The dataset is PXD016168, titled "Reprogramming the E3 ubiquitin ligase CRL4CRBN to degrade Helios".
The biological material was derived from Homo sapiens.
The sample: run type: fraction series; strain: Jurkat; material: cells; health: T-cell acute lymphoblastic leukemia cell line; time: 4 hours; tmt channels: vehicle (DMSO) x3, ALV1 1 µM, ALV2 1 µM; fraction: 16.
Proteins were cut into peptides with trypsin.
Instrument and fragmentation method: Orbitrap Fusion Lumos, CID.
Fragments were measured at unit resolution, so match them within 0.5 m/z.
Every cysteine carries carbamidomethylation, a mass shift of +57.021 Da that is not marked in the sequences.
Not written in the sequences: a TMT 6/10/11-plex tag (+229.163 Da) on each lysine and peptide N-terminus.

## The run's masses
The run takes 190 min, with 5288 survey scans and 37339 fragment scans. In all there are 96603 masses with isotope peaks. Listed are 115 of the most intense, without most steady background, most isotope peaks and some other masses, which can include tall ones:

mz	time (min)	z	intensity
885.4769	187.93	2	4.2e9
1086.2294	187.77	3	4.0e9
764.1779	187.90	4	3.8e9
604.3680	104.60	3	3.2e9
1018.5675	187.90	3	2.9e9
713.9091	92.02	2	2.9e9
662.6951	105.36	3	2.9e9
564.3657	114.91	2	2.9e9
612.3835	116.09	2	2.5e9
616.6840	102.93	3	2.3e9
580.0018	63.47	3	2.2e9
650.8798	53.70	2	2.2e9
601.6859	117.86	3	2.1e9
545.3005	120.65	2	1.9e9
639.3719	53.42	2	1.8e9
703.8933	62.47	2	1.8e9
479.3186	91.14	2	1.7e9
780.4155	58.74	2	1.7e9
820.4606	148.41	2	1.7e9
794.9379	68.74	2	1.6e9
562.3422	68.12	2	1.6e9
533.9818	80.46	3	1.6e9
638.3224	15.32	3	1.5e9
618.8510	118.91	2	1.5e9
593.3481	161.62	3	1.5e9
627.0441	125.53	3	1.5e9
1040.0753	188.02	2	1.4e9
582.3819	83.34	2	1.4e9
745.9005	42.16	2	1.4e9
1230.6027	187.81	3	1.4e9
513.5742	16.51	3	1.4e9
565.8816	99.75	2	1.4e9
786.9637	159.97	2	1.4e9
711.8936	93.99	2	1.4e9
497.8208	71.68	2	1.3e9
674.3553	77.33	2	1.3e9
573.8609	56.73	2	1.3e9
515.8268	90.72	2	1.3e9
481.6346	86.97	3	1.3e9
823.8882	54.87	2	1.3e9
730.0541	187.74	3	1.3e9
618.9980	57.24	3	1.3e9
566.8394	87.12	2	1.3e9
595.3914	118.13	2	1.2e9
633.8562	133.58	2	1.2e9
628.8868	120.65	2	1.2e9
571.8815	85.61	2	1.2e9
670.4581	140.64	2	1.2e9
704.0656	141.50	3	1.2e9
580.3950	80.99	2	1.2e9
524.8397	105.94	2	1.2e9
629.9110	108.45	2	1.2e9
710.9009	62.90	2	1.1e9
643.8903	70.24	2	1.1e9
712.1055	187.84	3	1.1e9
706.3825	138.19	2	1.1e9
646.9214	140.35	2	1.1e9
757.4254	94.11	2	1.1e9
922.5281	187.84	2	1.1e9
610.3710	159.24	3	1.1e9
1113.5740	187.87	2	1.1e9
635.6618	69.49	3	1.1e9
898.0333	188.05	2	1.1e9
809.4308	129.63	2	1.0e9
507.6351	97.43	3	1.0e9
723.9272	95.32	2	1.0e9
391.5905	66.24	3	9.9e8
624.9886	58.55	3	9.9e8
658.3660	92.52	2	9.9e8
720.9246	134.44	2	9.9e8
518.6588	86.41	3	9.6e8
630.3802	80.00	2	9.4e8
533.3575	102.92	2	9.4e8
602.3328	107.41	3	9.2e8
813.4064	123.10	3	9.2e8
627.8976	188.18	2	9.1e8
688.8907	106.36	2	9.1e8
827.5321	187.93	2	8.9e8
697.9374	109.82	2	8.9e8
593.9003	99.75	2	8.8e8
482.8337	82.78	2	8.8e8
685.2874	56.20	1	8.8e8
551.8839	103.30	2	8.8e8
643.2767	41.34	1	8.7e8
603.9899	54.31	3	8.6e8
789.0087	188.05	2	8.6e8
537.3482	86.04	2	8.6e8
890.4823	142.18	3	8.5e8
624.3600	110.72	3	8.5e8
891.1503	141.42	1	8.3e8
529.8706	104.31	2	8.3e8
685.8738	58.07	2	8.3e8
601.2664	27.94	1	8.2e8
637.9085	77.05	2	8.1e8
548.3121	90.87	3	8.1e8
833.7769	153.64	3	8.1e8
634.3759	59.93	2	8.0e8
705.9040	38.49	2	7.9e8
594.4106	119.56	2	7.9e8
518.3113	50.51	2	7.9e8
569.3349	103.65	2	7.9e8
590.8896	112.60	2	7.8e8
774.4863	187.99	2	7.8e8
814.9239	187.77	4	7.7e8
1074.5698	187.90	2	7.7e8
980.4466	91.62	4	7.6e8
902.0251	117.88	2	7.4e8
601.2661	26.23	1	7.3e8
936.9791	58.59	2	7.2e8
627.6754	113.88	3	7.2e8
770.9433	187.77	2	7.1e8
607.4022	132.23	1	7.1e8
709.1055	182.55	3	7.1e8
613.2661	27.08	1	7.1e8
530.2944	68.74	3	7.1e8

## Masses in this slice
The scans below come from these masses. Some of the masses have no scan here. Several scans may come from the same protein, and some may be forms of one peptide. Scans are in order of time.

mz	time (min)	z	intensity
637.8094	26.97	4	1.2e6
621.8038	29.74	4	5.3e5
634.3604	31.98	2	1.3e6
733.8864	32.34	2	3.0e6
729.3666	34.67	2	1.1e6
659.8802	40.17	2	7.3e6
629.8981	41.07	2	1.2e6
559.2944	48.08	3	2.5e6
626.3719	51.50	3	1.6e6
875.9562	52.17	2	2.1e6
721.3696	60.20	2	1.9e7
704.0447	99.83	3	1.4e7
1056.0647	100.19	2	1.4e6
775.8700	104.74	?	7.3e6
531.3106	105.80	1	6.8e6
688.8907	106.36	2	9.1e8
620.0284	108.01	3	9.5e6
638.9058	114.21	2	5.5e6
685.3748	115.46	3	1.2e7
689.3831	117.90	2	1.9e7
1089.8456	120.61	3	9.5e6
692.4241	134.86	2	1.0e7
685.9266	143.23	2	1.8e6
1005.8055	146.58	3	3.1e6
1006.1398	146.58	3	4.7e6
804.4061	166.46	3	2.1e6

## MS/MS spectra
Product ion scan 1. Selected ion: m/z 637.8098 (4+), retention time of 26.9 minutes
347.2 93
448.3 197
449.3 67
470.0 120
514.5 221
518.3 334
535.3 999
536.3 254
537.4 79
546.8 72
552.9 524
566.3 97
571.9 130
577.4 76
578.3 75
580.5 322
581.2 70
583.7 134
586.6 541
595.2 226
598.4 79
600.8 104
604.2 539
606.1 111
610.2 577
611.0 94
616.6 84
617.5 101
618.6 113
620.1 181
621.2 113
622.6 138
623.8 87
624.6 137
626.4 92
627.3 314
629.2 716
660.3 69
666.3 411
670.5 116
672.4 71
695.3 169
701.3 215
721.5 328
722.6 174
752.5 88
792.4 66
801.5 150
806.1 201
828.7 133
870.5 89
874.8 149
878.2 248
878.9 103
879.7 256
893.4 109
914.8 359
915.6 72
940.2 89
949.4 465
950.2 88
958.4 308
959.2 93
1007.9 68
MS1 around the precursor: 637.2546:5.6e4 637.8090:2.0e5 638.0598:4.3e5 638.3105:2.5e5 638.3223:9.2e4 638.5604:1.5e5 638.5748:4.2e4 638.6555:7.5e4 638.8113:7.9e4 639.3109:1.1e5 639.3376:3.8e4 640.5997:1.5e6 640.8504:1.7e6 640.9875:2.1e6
Peak labels: 347.2 -> y(3); 448.3 -> y(4); 449.3 -> y(4) M+1; 470.0 -> b(6) 2+; 535.3 -> y(5); 536.3 -> y(5) M+1; 552.9 -> b(12) 3+; 586.6 -> b(13) 3+; 610.2 -> b(14) 3+; 670.5 -> b(4); 721.5 -> y(7); 722.6 -> y(7) M+1; 792.4 -> y(8); 801.5 -> b(5); 806.1 -> y(15) 2+; 828.7 -> b(12) 2+; 874.8 -> y(16) 2+; 878.9 -> b(13) 2+; 893.4 -> y(9); 914.8 -> b(14) 2+; 940.2 -> y(17) 2+; 958.4 -> b(15) 2+; 1007.9 -> b(16) 2+
Peptide call: EPLTMHSDREDDTASVSTATR
ID confidence: near certain

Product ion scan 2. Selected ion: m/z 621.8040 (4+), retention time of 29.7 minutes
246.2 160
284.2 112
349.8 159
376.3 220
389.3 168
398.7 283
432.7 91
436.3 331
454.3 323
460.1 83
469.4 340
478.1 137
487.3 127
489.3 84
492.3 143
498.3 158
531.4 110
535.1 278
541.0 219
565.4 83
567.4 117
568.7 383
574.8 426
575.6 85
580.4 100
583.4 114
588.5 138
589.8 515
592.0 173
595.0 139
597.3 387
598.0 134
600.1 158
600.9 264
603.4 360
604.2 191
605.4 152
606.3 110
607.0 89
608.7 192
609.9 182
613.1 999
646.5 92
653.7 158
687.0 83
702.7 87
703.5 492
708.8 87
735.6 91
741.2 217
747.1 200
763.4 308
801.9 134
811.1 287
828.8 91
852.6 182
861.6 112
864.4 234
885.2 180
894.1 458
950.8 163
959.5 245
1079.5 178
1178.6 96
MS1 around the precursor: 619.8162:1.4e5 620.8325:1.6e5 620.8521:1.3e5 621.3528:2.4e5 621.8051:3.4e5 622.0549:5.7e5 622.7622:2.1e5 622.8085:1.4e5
Peak labels: 246.2 -> y(2); 284.2 -> b(3) 2+; 349.8 -> b(4) 2+; 436.3 -> b(2)-H2O or b(10) 3+; 454.3 -> b(2); 489.3 -> y(4); 567.4 -> b(3); 574.8 -> b(14) 3+; 589.8 -> y(10) 2+; 597.3 -> b(9) 2+; 603.4 -> y(5); 646.5 -> y(11) 2+; 703.5 -> b(11) 2+; 747.1 -> b(12) 2+; 763.4 -> y(6); 811.1 -> b(13) 2+; 861.6 -> b(14) 2+; 864.4 -> y(7); 894.1 -> y(16) 2+; 959.5 -> y(17) 2+; 1079.5 -> y(9); 1178.6 -> y(10)
Peptide call: SHIMGAETHIVSQTCNQDAR
ID confidence: near certain

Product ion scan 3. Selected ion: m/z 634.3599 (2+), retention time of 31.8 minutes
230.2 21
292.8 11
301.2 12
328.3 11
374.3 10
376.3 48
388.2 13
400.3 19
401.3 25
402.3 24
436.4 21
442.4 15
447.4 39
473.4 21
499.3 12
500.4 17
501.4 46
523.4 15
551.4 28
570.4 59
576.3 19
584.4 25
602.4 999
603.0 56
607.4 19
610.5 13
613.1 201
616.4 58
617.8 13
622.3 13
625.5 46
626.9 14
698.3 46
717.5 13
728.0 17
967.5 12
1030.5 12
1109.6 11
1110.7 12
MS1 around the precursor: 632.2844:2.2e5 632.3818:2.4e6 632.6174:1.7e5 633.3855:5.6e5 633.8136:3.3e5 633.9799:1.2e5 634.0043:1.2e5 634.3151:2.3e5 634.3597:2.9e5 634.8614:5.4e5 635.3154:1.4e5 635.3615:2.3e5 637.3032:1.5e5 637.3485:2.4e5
Peak labels: 376.3 -> y(1); 473.4 -> y(2); 551.4 -> b(3); 570.4 -> y(3); 625.5 -> precursor-H2O 2+; 698.3 -> b(4)
Peptide call: ASYM[Oxidation]PPK
ID confidence: very likely

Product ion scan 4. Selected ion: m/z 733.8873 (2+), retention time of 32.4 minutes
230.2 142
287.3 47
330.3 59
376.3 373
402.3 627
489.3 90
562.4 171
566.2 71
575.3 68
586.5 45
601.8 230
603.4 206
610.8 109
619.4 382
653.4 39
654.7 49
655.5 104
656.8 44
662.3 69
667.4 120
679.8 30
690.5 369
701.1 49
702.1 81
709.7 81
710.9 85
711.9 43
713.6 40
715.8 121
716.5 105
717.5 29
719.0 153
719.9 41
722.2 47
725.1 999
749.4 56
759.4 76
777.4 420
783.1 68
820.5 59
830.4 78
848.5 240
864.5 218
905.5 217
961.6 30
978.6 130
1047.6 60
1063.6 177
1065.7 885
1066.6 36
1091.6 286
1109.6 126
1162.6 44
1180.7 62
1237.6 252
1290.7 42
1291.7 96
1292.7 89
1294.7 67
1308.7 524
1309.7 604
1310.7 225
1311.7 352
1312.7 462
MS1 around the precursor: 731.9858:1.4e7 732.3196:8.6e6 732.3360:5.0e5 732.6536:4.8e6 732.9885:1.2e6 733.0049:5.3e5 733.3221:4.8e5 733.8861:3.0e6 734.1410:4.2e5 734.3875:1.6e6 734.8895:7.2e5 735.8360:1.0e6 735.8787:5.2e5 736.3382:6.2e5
Peak labels: 287.3 -> b(1); 376.3 -> y(1); 402.3 -> b(2); 489.3 -> b(3); 562.4 -> y(2); 575.3 -> a(4); 603.4 -> b(4); 619.4 -> y(3); 662.3 -> a(5); 690.5 -> y(4); 725.1 -> precursor-H2O 2+; 749.4 -> a(6); 777.4 -> y(5) or b(6); 820.5 -> a(7); 830.4 -> b(7)-H2O; 848.5 -> b(7); 864.5 -> y(6); 905.5 -> b(8); 961.6 -> y(7)-NH3; 978.6 -> y(7); 1047.6 -> y(8)-H2O; 1065.7 -> y(8); 1066.6 -> y(8) M+1; 1091.6 -> b(9); 1162.6 -> y(9)-H2O; 1180.7 -> y(9)
Peptide call: GDSNSSAGWK
ID confidence: near certain

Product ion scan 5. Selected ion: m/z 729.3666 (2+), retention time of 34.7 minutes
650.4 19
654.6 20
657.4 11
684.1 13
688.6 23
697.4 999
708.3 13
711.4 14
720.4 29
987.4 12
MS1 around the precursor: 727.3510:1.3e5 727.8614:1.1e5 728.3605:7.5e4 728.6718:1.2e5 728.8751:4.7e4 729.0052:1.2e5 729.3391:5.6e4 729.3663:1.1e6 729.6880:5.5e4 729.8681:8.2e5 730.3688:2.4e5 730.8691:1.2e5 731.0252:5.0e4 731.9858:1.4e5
Peak labels: 720.4 -> precursor-H2O 2+
Peptide call: SSQM[Oxidation]ESQFLR
ID confidence: toss-up

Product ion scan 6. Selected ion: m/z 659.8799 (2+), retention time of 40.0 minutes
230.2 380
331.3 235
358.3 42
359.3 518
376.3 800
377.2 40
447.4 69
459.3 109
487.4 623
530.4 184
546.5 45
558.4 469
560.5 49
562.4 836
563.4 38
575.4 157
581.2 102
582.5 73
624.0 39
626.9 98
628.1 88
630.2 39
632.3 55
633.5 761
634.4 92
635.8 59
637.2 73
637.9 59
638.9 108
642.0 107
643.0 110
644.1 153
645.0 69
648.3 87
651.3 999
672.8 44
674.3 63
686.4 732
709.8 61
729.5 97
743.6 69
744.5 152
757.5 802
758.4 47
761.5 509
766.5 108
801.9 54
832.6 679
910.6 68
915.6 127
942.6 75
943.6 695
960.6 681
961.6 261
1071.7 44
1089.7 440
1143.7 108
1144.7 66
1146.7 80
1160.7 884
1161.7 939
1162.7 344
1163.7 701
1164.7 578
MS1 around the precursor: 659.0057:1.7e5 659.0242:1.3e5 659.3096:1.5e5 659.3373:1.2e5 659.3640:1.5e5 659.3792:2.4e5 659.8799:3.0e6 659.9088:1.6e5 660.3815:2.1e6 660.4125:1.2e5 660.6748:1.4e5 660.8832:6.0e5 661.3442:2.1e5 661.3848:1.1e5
Peak labels: 331.3 -> a(1); 358.3 -> y(1)-H2O; 359.3 -> b(1); 376.3 -> y(1); 377.2 -> y(1) M+1; 459.3 -> a(2); 487.4 -> b(2); 530.4 -> a(3); 558.4 -> b(3); 562.4 -> y(2); 563.4 -> y(2) M+1; 633.5 -> y(3); 634.4 -> y(3) M+1; 651.3 -> precursor-H2O 2+; 686.4 -> b(4); 729.5 -> a(5); 743.6 -> y(4)-H2O; 744.5 -> y(4)-NH3; 757.5 -> b(5); 758.4 -> b(5) M+1; 761.5 -> y(4); 832.6 -> y(5); 915.6 -> a(6); 942.6 -> y(6)-H2O; 943.6 -> b(6); 960.6 -> y(6); 961.6 -> y(6) M+1
Peptide call: EQAQAWK
ID confidence: near certain

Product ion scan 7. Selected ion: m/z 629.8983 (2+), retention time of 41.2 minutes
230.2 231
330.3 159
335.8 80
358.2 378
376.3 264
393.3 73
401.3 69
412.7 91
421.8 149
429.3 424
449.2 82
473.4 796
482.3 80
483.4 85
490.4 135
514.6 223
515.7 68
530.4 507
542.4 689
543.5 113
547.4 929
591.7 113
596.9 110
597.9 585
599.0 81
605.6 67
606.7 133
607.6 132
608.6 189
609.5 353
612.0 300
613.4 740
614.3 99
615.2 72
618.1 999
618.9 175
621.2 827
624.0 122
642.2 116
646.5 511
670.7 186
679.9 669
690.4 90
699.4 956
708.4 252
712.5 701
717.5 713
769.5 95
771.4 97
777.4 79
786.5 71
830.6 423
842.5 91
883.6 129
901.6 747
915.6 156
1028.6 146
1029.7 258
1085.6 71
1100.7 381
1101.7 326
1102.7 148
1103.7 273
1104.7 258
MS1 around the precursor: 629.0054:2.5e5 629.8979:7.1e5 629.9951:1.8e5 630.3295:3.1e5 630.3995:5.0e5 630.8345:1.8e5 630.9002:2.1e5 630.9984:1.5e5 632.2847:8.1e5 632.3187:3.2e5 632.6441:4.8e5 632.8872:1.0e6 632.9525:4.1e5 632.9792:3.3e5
Peak labels: 330.3 -> a(1); 358.2 -> b(1); 376.3 -> y(1); 401.3 -> a(2); 429.3 -> b(2); 490.4 -> y(2); 542.4 -> b(3); 543.5 -> b(3) M+1; 547.4 -> y(3); 613.4 -> b(4); 614.3 -> b(4) M+1; 621.2 -> precursor-H2O 2+; 646.5 -> y(4); 712.5 -> b(5); 717.5 -> y(5); 769.5 -> b(6); 830.6 -> y(6); 883.6 -> b(7); 901.6 -> y(7)
Peptide call: QALAVGNK
ID confidence: near certain

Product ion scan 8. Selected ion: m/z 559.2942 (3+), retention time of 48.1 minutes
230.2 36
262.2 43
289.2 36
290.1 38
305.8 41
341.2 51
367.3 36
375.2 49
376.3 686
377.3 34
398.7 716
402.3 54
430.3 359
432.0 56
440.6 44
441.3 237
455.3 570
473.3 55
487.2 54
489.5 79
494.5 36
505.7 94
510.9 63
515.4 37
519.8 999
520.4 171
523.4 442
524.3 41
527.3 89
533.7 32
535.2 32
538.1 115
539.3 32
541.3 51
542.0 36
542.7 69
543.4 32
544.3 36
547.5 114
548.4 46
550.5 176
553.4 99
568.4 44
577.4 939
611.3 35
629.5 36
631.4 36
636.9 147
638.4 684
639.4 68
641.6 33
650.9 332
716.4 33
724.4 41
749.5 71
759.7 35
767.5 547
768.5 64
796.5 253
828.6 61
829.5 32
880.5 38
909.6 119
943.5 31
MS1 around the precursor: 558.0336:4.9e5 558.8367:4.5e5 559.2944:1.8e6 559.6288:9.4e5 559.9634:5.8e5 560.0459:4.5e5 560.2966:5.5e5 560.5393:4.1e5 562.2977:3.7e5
Peak labels: 367.3 -> b(1); 376.3 -> y(1); 377.3 -> y(1) M+1; 398.7 -> b(5) 2+; 455.3 -> b(6) 2+; 519.8 -> b(7) 2+; 523.4 -> y(2); 524.3 -> y(2) M+1; 553.4 -> precursor-H2O 3+; 577.4 -> b(8) 2+; 638.4 -> y(3); 639.4 -> y(3) M+1; 650.9 -> b(9) 2+; 749.5 -> y(4)-H2O; 767.5 -> y(4); 768.5 -> y(4) M+1; 796.5 -> b(5); 880.5 -> y(5); 909.6 -> b(6)
Peptide call: HQDADIEDFK
ID confidence: near certain

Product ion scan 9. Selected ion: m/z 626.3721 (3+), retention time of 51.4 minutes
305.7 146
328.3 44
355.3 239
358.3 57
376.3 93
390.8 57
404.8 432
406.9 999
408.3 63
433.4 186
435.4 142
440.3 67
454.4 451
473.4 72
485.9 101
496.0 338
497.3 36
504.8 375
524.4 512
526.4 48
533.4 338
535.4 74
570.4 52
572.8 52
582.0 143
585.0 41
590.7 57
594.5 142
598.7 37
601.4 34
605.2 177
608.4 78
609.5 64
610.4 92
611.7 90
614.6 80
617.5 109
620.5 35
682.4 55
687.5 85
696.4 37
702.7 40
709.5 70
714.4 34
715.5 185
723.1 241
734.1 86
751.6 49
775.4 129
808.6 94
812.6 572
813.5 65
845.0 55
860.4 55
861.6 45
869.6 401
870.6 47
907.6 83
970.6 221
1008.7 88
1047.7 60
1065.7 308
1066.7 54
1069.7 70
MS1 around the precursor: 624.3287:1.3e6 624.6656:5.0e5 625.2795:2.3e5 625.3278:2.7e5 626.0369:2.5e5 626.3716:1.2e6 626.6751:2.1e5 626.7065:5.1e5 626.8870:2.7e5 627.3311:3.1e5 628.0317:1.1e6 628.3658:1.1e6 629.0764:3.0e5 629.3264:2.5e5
Peak labels: 305.7 -> b(4) 2+; 355.3 -> b(5) 2+; 376.3 -> y(1); 404.8 -> b(6) 2+; 406.9 -> y(6) 2+; 433.4 -> y(2); 435.4 -> y(7) 2+; 454.4 -> b(7) 2+; 473.4 -> b(3); 485.9 -> y(8) 2+; 496.0 -> b(8)-H2O 2+; 504.8 -> b(8) 2+; 524.4 -> b(9)-H2O 2+; 526.4 -> y(9)-H2O 2+; 533.4 -> b(9) 2+; 535.4 -> y(9) 2+; 582.0 -> b(10) 2+; 585.0 -> y(10) 2+; 610.4 -> b(4); 687.5 -> b(12) 2+; 709.5 -> b(5); 715.5 -> y(5); 723.1 -> b(13) 2+; 751.6 -> b(14) 2+; 808.6 -> b(6); 812.6 -> y(6); 813.5 -> y(6) M+1; 869.6 -> y(7); 870.6 -> y(7) M+1; 907.6 -> b(7); 970.6 -> y(8); 1008.7 -> b(8); 1047.7 -> b(9)-H2O; 1065.7 -> b(9); 1066.7 -> b(9) M+1; 1069.7 -> y(9)
Peptide call: SGVHVVVTGPPNAGK
ID confidence: near certain

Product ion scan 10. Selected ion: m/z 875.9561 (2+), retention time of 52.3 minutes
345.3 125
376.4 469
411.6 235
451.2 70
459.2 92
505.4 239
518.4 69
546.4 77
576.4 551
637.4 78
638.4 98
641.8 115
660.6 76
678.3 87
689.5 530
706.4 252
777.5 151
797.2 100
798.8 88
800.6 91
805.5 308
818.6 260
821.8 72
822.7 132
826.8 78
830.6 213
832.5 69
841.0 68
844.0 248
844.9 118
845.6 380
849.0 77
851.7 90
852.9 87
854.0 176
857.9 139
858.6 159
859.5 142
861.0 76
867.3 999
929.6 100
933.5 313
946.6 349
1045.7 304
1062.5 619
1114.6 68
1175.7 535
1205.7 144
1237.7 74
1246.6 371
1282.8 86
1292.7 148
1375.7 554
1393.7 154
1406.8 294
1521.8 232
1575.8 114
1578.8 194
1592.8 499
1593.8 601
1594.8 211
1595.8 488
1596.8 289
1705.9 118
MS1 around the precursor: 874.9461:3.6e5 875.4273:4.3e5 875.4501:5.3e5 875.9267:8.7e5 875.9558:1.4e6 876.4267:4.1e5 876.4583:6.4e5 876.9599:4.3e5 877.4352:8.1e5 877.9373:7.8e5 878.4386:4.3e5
Peak labels: 345.3 -> b(1); 376.4 -> y(1); 459.2 -> b(2); 505.4 -> y(2); 518.4 -> a(3); 546.4 -> b(3); 576.4 -> y(3); 678.3 -> a(4); 689.5 -> y(4); 706.4 -> b(4); 777.5 -> a(5); 800.6 -> y(5)-H2O; 805.5 -> b(5); 818.6 -> y(5); 867.3 -> precursor-H2O 2+; 929.6 -> y(6)-NH3; 933.5 -> b(6); 946.6 -> y(6); 1045.7 -> y(7); 1062.5 -> b(7); 1175.7 -> b(8); 1205.7 -> y(8); 1246.6 -> b(9); 1292.7 -> y(9); 1375.7 -> b(10); 1406.8 -> y(10)
Peptide call: DNSCVQEIAEK
ID confidence: near certain

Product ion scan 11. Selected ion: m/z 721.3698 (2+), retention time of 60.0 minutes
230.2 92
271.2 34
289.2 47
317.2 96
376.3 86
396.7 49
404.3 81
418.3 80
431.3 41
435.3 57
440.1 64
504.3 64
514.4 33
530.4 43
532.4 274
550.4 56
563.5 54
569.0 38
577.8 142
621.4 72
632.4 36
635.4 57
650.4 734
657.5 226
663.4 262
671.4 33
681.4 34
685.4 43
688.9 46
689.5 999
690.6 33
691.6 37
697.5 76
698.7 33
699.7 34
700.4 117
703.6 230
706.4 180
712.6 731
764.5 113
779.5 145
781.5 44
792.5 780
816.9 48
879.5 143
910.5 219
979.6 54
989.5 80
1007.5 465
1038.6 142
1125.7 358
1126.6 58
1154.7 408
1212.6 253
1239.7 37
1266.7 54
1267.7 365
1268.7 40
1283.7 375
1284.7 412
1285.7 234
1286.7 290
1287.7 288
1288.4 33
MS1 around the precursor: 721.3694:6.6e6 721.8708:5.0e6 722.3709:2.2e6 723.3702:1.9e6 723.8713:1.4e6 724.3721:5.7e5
Peak labels: 271.2 -> y(2)-NH3; 289.2 -> a(1); 317.2 -> b(1); 376.3 -> a(2); 404.3 -> b(2); 418.3 -> y(3)-NH3; 435.3 -> y(3); 504.3 -> a(3); 514.4 -> b(3)-H2O; 532.4 -> b(3); 563.5 -> y(4); 632.4 -> y(5)-H2O; 635.4 -> a(4); 650.4 -> y(5); 663.4 -> b(4); 712.6 -> precursor-H2O 2+; 764.5 -> a(5); 779.5 -> y(6); 792.5 -> b(5); 879.5 -> b(6); 910.5 -> y(7); 979.6 -> a(7); 989.5 -> b(7)-H2O; 1007.5 -> b(7); 1038.6 -> y(8); 1125.7 -> y(9); 1154.7 -> b(8); 1239.7 -> a(9); 1267.7 -> b(9); 1268.7 -> b(9) M+1
Peptide call: SSQMESQFLR
ID confidence: near certain

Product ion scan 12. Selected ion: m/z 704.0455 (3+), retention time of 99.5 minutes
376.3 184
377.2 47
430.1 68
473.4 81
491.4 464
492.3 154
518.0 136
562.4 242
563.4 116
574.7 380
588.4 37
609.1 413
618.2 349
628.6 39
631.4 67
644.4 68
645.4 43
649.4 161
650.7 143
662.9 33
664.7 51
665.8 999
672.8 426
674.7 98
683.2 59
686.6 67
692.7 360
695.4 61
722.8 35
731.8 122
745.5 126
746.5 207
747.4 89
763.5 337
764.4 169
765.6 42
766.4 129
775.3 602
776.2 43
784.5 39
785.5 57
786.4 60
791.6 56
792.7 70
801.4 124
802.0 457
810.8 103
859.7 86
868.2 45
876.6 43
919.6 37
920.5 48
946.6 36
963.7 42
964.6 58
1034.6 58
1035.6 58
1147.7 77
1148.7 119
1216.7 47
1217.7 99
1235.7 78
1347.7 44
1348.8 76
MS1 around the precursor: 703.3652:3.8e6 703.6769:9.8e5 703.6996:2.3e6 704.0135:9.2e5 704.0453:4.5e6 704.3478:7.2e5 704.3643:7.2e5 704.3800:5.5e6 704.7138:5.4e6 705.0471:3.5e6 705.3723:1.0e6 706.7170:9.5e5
Peak labels: 376.3 -> y(1); 377.2 -> y(1) M+1; 473.4 -> y(7)-H2O 2+ or y(2)-H2O; 491.4 -> y(2); 492.3 -> y(2) M+1; 518.0 -> b(7) 2+; 562.4 -> y(3); 563.4 -> y(3) M+1; 574.7 -> b(8) 2+; 609.1 -> b(9)-H2O 2+; 618.2 -> b(9) 2+; 631.4 -> y(4)-H2O; 644.4 -> b(4); 649.4 -> y(4); 674.7 -> b(10) 2+; 731.8 -> b(11) 2+; 745.5 -> y(5)-H2O; 746.5 -> y(5)-NH3; 747.4 -> y(5)-NH3 M+1; 763.5 -> y(5); 764.4 -> y(5) M+1; 766.4 -> b(12)-H2O 2+ or b(12)-NH3 2+; 775.3 -> b(12) 2+; 791.6 -> b(5); 801.4 -> b(13)-H2O 2+; 810.8 -> b(13) 2+ or y(13)-H2O 2+; 876.6 -> y(6); 919.6 -> b(6); 946.6 -> y(7)-NH3; 963.7 -> y(7); 1034.6 -> b(7); 1147.7 -> b(8); 1216.7 -> b(9)-H2O; 1347.7 -> b(10)
Peptide call: QNTAFQDLSINSADK
ID confidence: near certain

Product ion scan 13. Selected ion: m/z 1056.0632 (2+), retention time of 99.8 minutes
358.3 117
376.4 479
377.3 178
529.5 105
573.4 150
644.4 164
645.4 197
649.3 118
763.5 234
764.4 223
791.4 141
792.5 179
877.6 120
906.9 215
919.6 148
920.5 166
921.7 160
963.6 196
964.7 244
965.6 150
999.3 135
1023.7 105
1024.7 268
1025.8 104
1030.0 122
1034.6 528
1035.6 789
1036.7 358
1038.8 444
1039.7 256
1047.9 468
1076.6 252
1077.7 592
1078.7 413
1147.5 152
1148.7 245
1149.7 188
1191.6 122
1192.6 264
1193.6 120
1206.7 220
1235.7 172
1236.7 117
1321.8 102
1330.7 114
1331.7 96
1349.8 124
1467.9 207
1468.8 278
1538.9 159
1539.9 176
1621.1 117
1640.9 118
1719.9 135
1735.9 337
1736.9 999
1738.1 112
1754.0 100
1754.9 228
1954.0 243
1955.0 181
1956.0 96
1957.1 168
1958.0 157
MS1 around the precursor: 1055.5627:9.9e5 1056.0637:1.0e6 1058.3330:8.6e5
Relative to scan 12, the neutral mass is about 1.00 Da heavier. The peaks in common include scan 12's b(4), b(5), y(1), y(4), y(5) and y(7).
Peak labels: 358.3 -> b(1); 376.4 -> y(1); 573.4 -> b(3); 644.4 -> b(4); 649.3 -> y(4); 763.5 -> y(5); 791.4 -> b(5); 877.6 -> y(14) 2+; 920.5 -> b(6); 963.6 -> y(7); 1035.6 -> b(7); 1036.7 -> b(7) M+1; 1076.6 -> y(8); 1148.7 -> b(8); 1149.7 -> b(8) M+1; 1191.6 -> y(9); 1235.7 -> b(9); 1236.7 -> b(9) M+1; 1330.7 -> b(10)-H2O; 1467.9 -> y(11); 1538.9 -> y(12); 1539.9 -> y(12) M+1; 1735.9 -> b(14); 1736.9 -> y(14)-NH3; 1738.1 -> y(14)-NH3 M+1; 1754.0 -> y(14)
Peptide call: QNTAFQ[Deamidated]DLSINSADK
ID confidence: likely
Other candidates: QNTAFQDLSIN[Deamidated]SADK (long shot)

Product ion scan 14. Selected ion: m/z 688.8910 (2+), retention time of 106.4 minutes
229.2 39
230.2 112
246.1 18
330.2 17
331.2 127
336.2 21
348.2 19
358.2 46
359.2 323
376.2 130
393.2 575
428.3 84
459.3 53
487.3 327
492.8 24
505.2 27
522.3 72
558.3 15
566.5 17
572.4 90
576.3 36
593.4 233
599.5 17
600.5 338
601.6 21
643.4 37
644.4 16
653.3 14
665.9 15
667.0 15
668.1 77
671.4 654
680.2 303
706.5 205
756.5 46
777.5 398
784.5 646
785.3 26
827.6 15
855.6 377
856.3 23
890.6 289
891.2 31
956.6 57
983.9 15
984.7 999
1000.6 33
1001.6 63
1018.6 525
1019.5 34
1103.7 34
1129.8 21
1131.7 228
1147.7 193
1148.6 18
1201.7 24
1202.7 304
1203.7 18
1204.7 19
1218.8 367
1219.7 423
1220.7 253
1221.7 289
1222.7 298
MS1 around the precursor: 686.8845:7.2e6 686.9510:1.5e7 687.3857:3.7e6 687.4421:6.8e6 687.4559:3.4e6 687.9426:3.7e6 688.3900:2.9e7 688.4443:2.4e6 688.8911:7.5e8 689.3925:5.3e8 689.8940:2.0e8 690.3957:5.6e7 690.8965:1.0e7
Peak labels: 229.2 -> y(2)-NH3; 331.2 -> a(1); 359.2 -> b(1); 376.2 -> y(3)-NH3; 393.2 -> y(3); 459.3 -> a(2); 487.3 -> b(2); 505.2 -> y(4)-NH3; 522.3 -> y(4); 572.4 -> a(3); 576.3 -> y(5)-NH3; 593.4 -> y(5); 600.5 -> b(3); 601.6 -> b(3) M+1; 643.4 -> a(4); 671.4 -> b(4); 680.2 -> precursor-H2O 2+; 706.5 -> y(6); 756.5 -> a(5); 777.5 -> y(7); 784.5 -> b(5); 785.3 -> b(5) M+1; 855.6 -> b(6); 890.6 -> y(8); 956.6 -> a(7); 984.7 -> b(7); 1000.6 -> y(9)-H2O; 1001.6 -> y(9)-NH3; 1018.6 -> y(9); 1019.5 -> y(9) M+1; 1103.7 -> a(8); 1131.7 -> b(8); 1202.7 -> b(9); 1203.7 -> b(9) M+1
Peptide call: EQLAIAEFAR
ID confidence: near certain

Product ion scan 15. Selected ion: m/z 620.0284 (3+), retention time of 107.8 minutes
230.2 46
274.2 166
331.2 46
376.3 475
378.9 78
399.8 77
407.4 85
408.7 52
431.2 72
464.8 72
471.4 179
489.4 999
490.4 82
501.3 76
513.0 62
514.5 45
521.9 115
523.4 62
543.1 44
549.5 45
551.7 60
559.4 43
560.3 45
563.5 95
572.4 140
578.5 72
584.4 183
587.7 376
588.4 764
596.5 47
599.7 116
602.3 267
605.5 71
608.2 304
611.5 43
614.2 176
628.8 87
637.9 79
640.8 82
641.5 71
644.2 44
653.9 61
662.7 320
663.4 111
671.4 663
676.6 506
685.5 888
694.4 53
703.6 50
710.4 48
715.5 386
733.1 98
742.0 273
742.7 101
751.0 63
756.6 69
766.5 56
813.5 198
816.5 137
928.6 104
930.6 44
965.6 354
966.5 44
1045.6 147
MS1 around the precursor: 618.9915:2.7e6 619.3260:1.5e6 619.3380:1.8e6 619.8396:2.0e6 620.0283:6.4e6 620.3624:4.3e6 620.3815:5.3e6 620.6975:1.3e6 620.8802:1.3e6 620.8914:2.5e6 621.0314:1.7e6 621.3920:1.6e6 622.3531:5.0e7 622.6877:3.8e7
Peak labels: 376.3 -> y(1); 378.9 -> y(5) 2+; 407.4 -> y(6) 2+; 464.8 -> y(7) 2+; 471.4 -> y(2)-H2O; 489.4 -> y(2); 490.4 -> y(2) M+1; 501.3 -> b(3); 521.9 -> y(8) 2+; 523.4 -> b(8) 2+; 563.5 -> y(9)-H2O 2+; 572.4 -> y(9) 2+; 584.4 -> b(4)-H2O or y(3)-H2O; 587.7 -> b(10) 2+; 602.3 -> b(4); 614.2 -> precursor-H2O 3+; 628.8 -> b(11) 2+ or y(10) 2+; 676.6 -> b(12)-H2O 2+; 685.5 -> y(4); 715.5 -> b(5); 733.1 -> b(13)-H2O 2+; 742.0 -> b(13) 2+; 756.6 -> y(5); 813.5 -> y(6); 816.5 -> b(6); 928.6 -> y(7); 930.6 -> b(7); 1045.6 -> b(8)
Peptide call: GDVTITNDGAT[Dehydrated]ILK
ID confidence: toss-up

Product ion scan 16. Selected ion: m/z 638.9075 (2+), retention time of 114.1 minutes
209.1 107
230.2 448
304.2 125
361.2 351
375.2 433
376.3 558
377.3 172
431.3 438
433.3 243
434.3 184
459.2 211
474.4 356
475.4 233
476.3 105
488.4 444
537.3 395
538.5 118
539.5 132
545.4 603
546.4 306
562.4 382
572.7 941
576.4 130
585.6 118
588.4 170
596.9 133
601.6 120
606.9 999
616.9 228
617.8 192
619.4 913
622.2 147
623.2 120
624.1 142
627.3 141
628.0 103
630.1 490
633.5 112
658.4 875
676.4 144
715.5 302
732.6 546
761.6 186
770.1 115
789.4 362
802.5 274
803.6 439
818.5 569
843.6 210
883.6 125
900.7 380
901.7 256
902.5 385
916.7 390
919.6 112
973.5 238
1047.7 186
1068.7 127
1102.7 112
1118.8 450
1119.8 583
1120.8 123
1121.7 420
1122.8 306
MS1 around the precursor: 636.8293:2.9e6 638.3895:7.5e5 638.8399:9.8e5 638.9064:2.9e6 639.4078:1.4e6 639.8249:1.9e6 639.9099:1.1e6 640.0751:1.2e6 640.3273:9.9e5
Peak labels: 361.2 -> b(1); 376.3 -> y(1); 377.3 -> y(1) M+1; 474.4 -> b(2); 475.4 -> y(2); 545.4 -> b(3); 562.4 -> y(3); 619.4 -> y(4); 630.1 -> precursor-H2O 2+; 658.4 -> b(4); 715.5 -> b(5); 732.6 -> y(5); 802.5 -> b(6); 803.6 -> y(6); 883.6 -> b(7)-H2O; 916.7 -> y(7)
Peptide call: MLALGSVK
ID confidence: near certain

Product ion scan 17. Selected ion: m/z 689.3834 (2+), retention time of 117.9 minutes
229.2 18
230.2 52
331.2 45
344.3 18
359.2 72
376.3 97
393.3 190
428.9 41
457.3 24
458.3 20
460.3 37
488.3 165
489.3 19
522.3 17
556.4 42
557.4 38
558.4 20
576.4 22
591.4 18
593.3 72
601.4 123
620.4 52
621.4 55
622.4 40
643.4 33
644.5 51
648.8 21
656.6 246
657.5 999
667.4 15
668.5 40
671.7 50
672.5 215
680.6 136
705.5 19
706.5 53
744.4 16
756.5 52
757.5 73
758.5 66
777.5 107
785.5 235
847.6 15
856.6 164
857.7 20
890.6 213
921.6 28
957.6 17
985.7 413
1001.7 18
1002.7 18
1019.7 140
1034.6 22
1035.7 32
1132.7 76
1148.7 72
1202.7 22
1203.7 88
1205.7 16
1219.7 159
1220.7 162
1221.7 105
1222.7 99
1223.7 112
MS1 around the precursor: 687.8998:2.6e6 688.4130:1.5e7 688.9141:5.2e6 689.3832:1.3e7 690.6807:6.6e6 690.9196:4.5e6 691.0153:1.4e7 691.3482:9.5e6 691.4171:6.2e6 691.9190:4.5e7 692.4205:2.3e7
Against scan 14, the neutral mass is about 0.98 Da heavier. Shared peaks include that scan's b(1), y(3), y(5), y(6), y(7) and y(8).
Peak labels: 331.2 -> a(1); 359.2 -> b(1); 376.3 -> y(3)-NH3; 393.3 -> y(3); 460.3 -> a(2); 488.3 -> b(2); 489.3 -> b(2) M+1; 576.4 -> y(5)-NH3; 593.3 -> y(5); 601.4 -> b(3); 644.5 -> a(4); 672.5 -> b(4); 680.6 -> precursor-H2O 2+; 706.5 -> y(6); 757.5 -> a(5); 777.5 -> y(7); 785.5 -> b(5); 856.6 -> b(6); 857.7 -> b(6) M+1; 890.6 -> y(8); 985.7 -> b(7); 1001.7 -> y(9)-H2O; 1019.7 -> y(9); 1132.7 -> b(8); 1203.7 -> b(9)
Peptide call: EQ[Deamidated]LAIAEFAR
ID confidence: near certain

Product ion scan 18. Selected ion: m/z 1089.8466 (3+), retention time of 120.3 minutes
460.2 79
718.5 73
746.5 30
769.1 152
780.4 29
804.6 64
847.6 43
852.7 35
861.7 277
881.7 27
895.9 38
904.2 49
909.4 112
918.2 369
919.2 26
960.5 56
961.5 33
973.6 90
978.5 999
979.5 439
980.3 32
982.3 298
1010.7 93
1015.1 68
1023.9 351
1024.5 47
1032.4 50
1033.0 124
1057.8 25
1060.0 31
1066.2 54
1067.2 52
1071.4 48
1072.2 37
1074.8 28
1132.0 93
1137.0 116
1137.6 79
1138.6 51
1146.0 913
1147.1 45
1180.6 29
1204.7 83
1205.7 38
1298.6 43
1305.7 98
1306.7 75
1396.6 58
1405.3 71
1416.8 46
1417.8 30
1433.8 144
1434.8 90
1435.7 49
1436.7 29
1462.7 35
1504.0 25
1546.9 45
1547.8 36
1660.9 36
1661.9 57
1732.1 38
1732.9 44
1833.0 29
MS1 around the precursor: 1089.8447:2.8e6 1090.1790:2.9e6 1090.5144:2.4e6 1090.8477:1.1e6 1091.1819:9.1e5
Peak labels: 718.5 -> b(10) 2+; 769.1 -> b(11) 2+; 780.4 -> y(7); 804.6 -> b(12) 2+; 861.7 -> b(13) 2+; 909.4 -> b(6); 918.2 -> b(14) 2+; 960.5 -> y(9)-H2O; 978.5 -> y(9); 979.5 -> y(9) M+1; 982.3 -> b(15) 2+; 1023.9 -> b(16)-H2O 2+ or b(16)-NH3 2+; 1137.0 -> b(18)-H2O 2+ or b(18)-NH3 2+; 1138.6 -> b(8); 1146.0 -> b(18) 2+; 1204.7 -> y(11); 1205.7 -> y(11) M+1; 1298.6 -> b(9); 1305.7 -> y(12); 1306.7 -> y(12) M+1; 1416.8 -> y(13)-NH3; 1417.8 -> y(13)-NH3 M+1; 1433.8 -> y(13); 1434.8 -> y(13) M+1; 1546.9 -> y(14); 1547.8 -> y(14) M+1; 1660.9 -> y(15); 1732.1 -> y(16); 1732.9 -> y(16) M+1; 1833.0 -> y(17)
Peptide call: DDGMNFTQCHTANIQTLIPTSSETNSR
ID confidence: near certain

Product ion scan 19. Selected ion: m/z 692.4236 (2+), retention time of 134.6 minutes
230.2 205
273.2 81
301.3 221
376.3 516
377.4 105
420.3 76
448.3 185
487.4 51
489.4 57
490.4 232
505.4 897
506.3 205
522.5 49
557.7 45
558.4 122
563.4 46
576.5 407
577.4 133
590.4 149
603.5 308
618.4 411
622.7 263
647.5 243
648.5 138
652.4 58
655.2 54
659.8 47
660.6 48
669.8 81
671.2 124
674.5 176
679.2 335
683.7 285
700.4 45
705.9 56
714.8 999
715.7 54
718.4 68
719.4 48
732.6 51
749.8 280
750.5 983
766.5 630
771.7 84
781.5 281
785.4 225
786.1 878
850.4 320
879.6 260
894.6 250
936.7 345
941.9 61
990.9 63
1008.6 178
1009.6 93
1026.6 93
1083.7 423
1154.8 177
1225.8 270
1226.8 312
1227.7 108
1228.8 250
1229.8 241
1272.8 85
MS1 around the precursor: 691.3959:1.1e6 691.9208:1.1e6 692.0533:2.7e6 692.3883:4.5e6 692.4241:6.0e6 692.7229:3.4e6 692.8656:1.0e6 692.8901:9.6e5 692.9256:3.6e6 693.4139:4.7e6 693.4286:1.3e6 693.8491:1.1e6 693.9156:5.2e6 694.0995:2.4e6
Peak labels: 273.2 -> a(1); 301.3 -> b(1); 376.3 -> y(1); 377.4 -> y(1) M+1; 420.3 -> a(2); 448.3 -> b(2); 487.4 -> b(3)-H2O; 490.4 -> y(2); 505.4 -> b(3); 506.3 -> b(3) M+1; 590.4 -> a(4); 603.5 -> y(3); 618.4 -> b(4); 683.7 -> precursor-H2O 2+; 766.5 -> y(4); 781.5 -> b(5); 879.6 -> y(5); 894.6 -> b(6); 936.7 -> y(6); 1008.6 -> b(7); 1009.6 -> b(7) M+1; 1083.7 -> y(7)
Peptide call: AFGIYLNK
ID confidence: near certain

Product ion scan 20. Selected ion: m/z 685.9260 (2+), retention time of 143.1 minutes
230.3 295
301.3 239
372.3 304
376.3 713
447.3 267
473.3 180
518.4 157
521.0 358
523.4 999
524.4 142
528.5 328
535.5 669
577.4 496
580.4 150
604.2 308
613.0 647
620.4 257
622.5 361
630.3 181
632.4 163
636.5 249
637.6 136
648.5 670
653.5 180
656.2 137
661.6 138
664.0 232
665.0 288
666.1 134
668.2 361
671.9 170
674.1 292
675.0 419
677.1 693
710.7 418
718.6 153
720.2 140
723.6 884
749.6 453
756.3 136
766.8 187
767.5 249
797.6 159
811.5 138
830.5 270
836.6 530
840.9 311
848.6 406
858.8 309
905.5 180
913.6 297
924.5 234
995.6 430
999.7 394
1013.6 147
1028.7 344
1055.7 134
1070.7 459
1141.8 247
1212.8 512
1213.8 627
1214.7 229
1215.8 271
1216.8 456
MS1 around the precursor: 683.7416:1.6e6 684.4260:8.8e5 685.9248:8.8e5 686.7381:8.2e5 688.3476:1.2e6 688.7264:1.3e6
Peak labels: 301.3 -> b(1); 372.3 -> b(2); 376.3 -> y(1); 518.4 -> b(3)-NH3; 523.4 -> y(2); 524.4 -> y(2) M+1; 535.5 -> b(3); 622.5 -> y(3); 648.5 -> b(4); 677.1 -> precursor-H2O 2+; 723.6 -> y(4); 749.6 -> b(5); 830.5 -> b(6)-H2O; 836.6 -> y(5); 848.6 -> b(6); 995.6 -> b(7); 999.7 -> y(6); 1070.7 -> y(7)
Peptide call: AAYLTVFK
ID confidence: near certain

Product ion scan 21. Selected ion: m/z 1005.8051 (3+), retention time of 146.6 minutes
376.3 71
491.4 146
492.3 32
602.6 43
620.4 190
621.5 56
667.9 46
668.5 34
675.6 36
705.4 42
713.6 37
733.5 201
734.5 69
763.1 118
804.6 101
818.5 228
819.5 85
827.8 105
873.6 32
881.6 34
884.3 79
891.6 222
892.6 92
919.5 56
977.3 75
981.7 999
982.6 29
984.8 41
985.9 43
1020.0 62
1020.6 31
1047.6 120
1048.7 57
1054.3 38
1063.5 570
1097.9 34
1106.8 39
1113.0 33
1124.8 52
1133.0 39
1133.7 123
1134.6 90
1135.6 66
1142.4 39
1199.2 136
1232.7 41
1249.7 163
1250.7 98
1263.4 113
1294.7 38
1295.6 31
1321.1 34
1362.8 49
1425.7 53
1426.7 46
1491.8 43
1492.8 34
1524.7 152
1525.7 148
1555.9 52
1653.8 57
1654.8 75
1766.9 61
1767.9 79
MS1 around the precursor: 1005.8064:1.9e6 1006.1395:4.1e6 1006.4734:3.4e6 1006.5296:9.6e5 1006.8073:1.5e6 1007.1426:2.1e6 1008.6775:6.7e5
Peak labels: 376.3 -> y(1); 491.4 -> y(2); 492.3 -> y(2) M+1; 620.4 -> y(3); 621.5 -> y(3) M+1; 705.4 -> b(4); 733.5 -> y(4); 734.5 -> y(4) M+1; 763.1 -> b(11) 2+; 804.6 -> y(5); 818.5 -> b(5); 819.5 -> b(5) M+1; 827.8 -> b(12) 2+; 873.6 -> y(6)-H2O; 891.6 -> y(6); 892.6 -> y(6) M+1; 919.5 -> b(6); 1020.6 -> y(7); 1047.6 -> b(7); 1048.7 -> b(7) M+1; 1134.6 -> y(8) or b(8); 1232.7 -> y(9)-NH3; 1249.7 -> y(9); 1250.7 -> y(9) M+1; 1263.4 -> b(20) 2+; 1294.7 -> b(9); 1295.6 -> b(9) M+1; 1362.8 -> y(10); 1425.7 -> b(10); 1426.7 -> b(10) M+1; 1491.8 -> y(11); 1492.8 -> y(11) M+1; 1524.7 -> b(11); 1525.7 -> b(11) M+1; 1653.8 -> b(12); 1766.9 -> b(13); 1767.9 -> b(13) M+1
Peptide call: NDMDITQSCMVEIDNESALEDK
ID confidence: near certain

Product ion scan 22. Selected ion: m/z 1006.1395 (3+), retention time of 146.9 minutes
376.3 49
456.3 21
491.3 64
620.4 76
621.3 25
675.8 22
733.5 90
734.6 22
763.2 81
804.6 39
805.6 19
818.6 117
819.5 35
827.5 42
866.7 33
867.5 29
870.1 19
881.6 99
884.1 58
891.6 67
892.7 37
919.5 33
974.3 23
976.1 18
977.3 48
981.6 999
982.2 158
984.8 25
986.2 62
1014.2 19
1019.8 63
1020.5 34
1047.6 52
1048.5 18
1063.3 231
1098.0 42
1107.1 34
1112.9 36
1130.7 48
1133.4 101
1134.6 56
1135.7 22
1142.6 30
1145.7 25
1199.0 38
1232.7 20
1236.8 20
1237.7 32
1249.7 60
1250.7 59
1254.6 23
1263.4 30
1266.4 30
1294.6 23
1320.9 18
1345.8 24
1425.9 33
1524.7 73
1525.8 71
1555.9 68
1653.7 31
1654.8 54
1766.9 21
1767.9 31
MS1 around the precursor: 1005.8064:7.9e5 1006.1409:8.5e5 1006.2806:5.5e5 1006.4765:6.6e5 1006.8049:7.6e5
Peak labels: 376.3 -> y(1); 491.3 -> y(2); 620.4 -> y(3); 621.3 -> y(3) M+1; 733.5 -> y(4); 734.6 -> y(4) M+1; 763.2 -> b(11) 2+; 804.6 -> y(5); 805.6 -> y(5) M+1; 818.6 -> b(12)-H2O 2+ or b(5); 827.5 -> b(12) 2+; 884.1 -> b(13) 2+; 891.6 -> y(6); 892.7 -> y(6) M+1; 919.5 -> b(6); 1020.5 -> y(7); 1047.6 -> b(7); 1048.5 -> b(7) M+1; 1063.3 -> b(16) 2+; 1133.4 -> b(18)-H2O 2+; 1249.7 -> y(9); 1250.7 -> y(9) M+1; 1294.6 -> b(9); 1345.8 -> y(10)-NH3; 1524.7 -> b(11); 1525.8 -> b(11) M+1; 1653.7 -> b(12); 1766.9 -> b(13)
Peptide call: NDMDITQSCMVEIDNESALEDK as its M+1 isotope
ID confidence: very likely
Other candidates: NDMDITQSCMVEIDN[Deamidated]ESALEDK (long shot)
The extra dalton could be deamidation or an isotope peak.

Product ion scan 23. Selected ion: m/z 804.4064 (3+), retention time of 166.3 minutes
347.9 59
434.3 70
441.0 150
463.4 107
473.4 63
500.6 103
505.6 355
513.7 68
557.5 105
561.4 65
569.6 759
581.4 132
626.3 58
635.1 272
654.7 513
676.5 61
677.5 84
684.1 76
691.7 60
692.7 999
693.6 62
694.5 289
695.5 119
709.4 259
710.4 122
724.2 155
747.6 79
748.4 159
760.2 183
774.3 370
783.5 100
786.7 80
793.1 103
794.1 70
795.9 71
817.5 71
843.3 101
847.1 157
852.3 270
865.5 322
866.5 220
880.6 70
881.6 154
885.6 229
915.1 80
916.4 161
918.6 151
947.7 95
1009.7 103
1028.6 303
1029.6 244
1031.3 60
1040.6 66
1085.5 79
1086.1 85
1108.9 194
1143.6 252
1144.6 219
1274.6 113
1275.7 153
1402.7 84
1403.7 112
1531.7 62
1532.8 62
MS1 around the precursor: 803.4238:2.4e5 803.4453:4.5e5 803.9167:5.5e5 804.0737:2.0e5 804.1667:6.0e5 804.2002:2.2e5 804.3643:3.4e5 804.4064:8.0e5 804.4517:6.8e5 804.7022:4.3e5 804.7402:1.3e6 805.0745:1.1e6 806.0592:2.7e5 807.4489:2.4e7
Peak labels: 347.9 -> b(4) 2+; 434.3 -> y(4); 441.0 -> b(5) 2+; 505.6 -> b(6) 2+; 557.5 -> b(3); 569.6 -> b(7) 2+; 581.4 -> y(5); 635.1 -> b(8) 2+; 676.5 -> b(4)-H2O; 692.7 -> b(9) 2+; 694.5 -> b(4); 695.5 -> b(4) M+1; 709.4 -> y(6); 710.4 -> y(6) M+1; 774.3 -> b(10) 2+; 852.3 -> b(12) 2+; 865.5 -> y(8); 866.5 -> y(8) M+1; 880.6 -> b(5); 916.4 -> b(13) 2+; 1009.7 -> b(6); 1028.6 -> y(9); 1029.6 -> y(9) M+1; 1143.6 -> y(10); 1144.6 -> y(10) M+1; 1274.6 -> y(11); 1402.7 -> y(12); 1531.7 -> y(13); 1532.8 -> y(13) M+1
Peptide call: LLTHWEQMDYGVQFTASR
ID confidence: near certain

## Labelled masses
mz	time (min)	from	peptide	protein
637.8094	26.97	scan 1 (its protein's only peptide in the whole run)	EPLTMHSDREDDTASVSTATR	KIRREL1 (rests on one peptide)
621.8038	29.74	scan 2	SHIMGAETHIVSQTCNQDAR	KNL1
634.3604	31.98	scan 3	ASYM[Oxidation]PPK	ENOSF1
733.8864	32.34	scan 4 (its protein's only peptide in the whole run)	GDSNSSAGWK	FOXO1 (or a close relative) (rests on one peptide)
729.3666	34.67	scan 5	SSQM[Oxidation]ESQFLR (uncertain)	KNL1, if the peptide is right
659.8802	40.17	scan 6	EQAQAWK	HAUS4
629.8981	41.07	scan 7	QALAVGNK	KNL1
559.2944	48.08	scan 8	HQDADIEDFK	HSPA5
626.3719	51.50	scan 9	SGVHVVVTGPPNAGK	GTPBP3
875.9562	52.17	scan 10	DNSCVQEIAEK	KNL1
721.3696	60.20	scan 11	SSQMESQFLR	KNL1
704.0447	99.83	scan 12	QNTAFQDLSINSADK	KNL1
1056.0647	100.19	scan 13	QNTAFQ[Deamidated]DLSINSADK (uncertain)	KNL1
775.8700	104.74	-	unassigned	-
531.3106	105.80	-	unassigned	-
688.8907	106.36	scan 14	EQLAIAEFAR	TCP1
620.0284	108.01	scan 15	GDVTITNDGAT[Dehydrated]ILK (only a guess)	TCP1 (or a close relative), if the peptide is right
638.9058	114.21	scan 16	MLALGSVK	IPO9
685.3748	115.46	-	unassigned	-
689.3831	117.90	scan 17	EQ[Deamidated]LAIAEFAR	TCP1
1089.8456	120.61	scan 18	DDGMNFTQCHTANIQTLIPTSSETNSR	KNL1
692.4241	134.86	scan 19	AFGIYLNK	KNL1
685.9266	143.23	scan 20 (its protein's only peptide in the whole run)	AAYLTVFK	EFCAB7 (rests on one peptide)
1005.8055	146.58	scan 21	NDMDITQSCMVEIDNESALEDK	KNL1
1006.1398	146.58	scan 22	NDMDITQSCMVEIDNESALEDK as its M+1 isotope	KNL1
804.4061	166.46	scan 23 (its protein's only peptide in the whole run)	LLTHWEQMDYGVQFTASR	ORMDL3 (rests on one peptide)

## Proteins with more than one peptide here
- Scans 2, 7, 10, 11, 12, 13, 18, 19, 21 and 22: 8 peptides of Outer kinetochore KNL1 complex subunit KNL1 (KNL1, Q8NG31). These scans cover residues 304-330, 394-408, 414-433, 1110-1131, 1230-1248, 1868-1877 and 1992-1999 of its 2342 residues. Scan 5 may belong here too.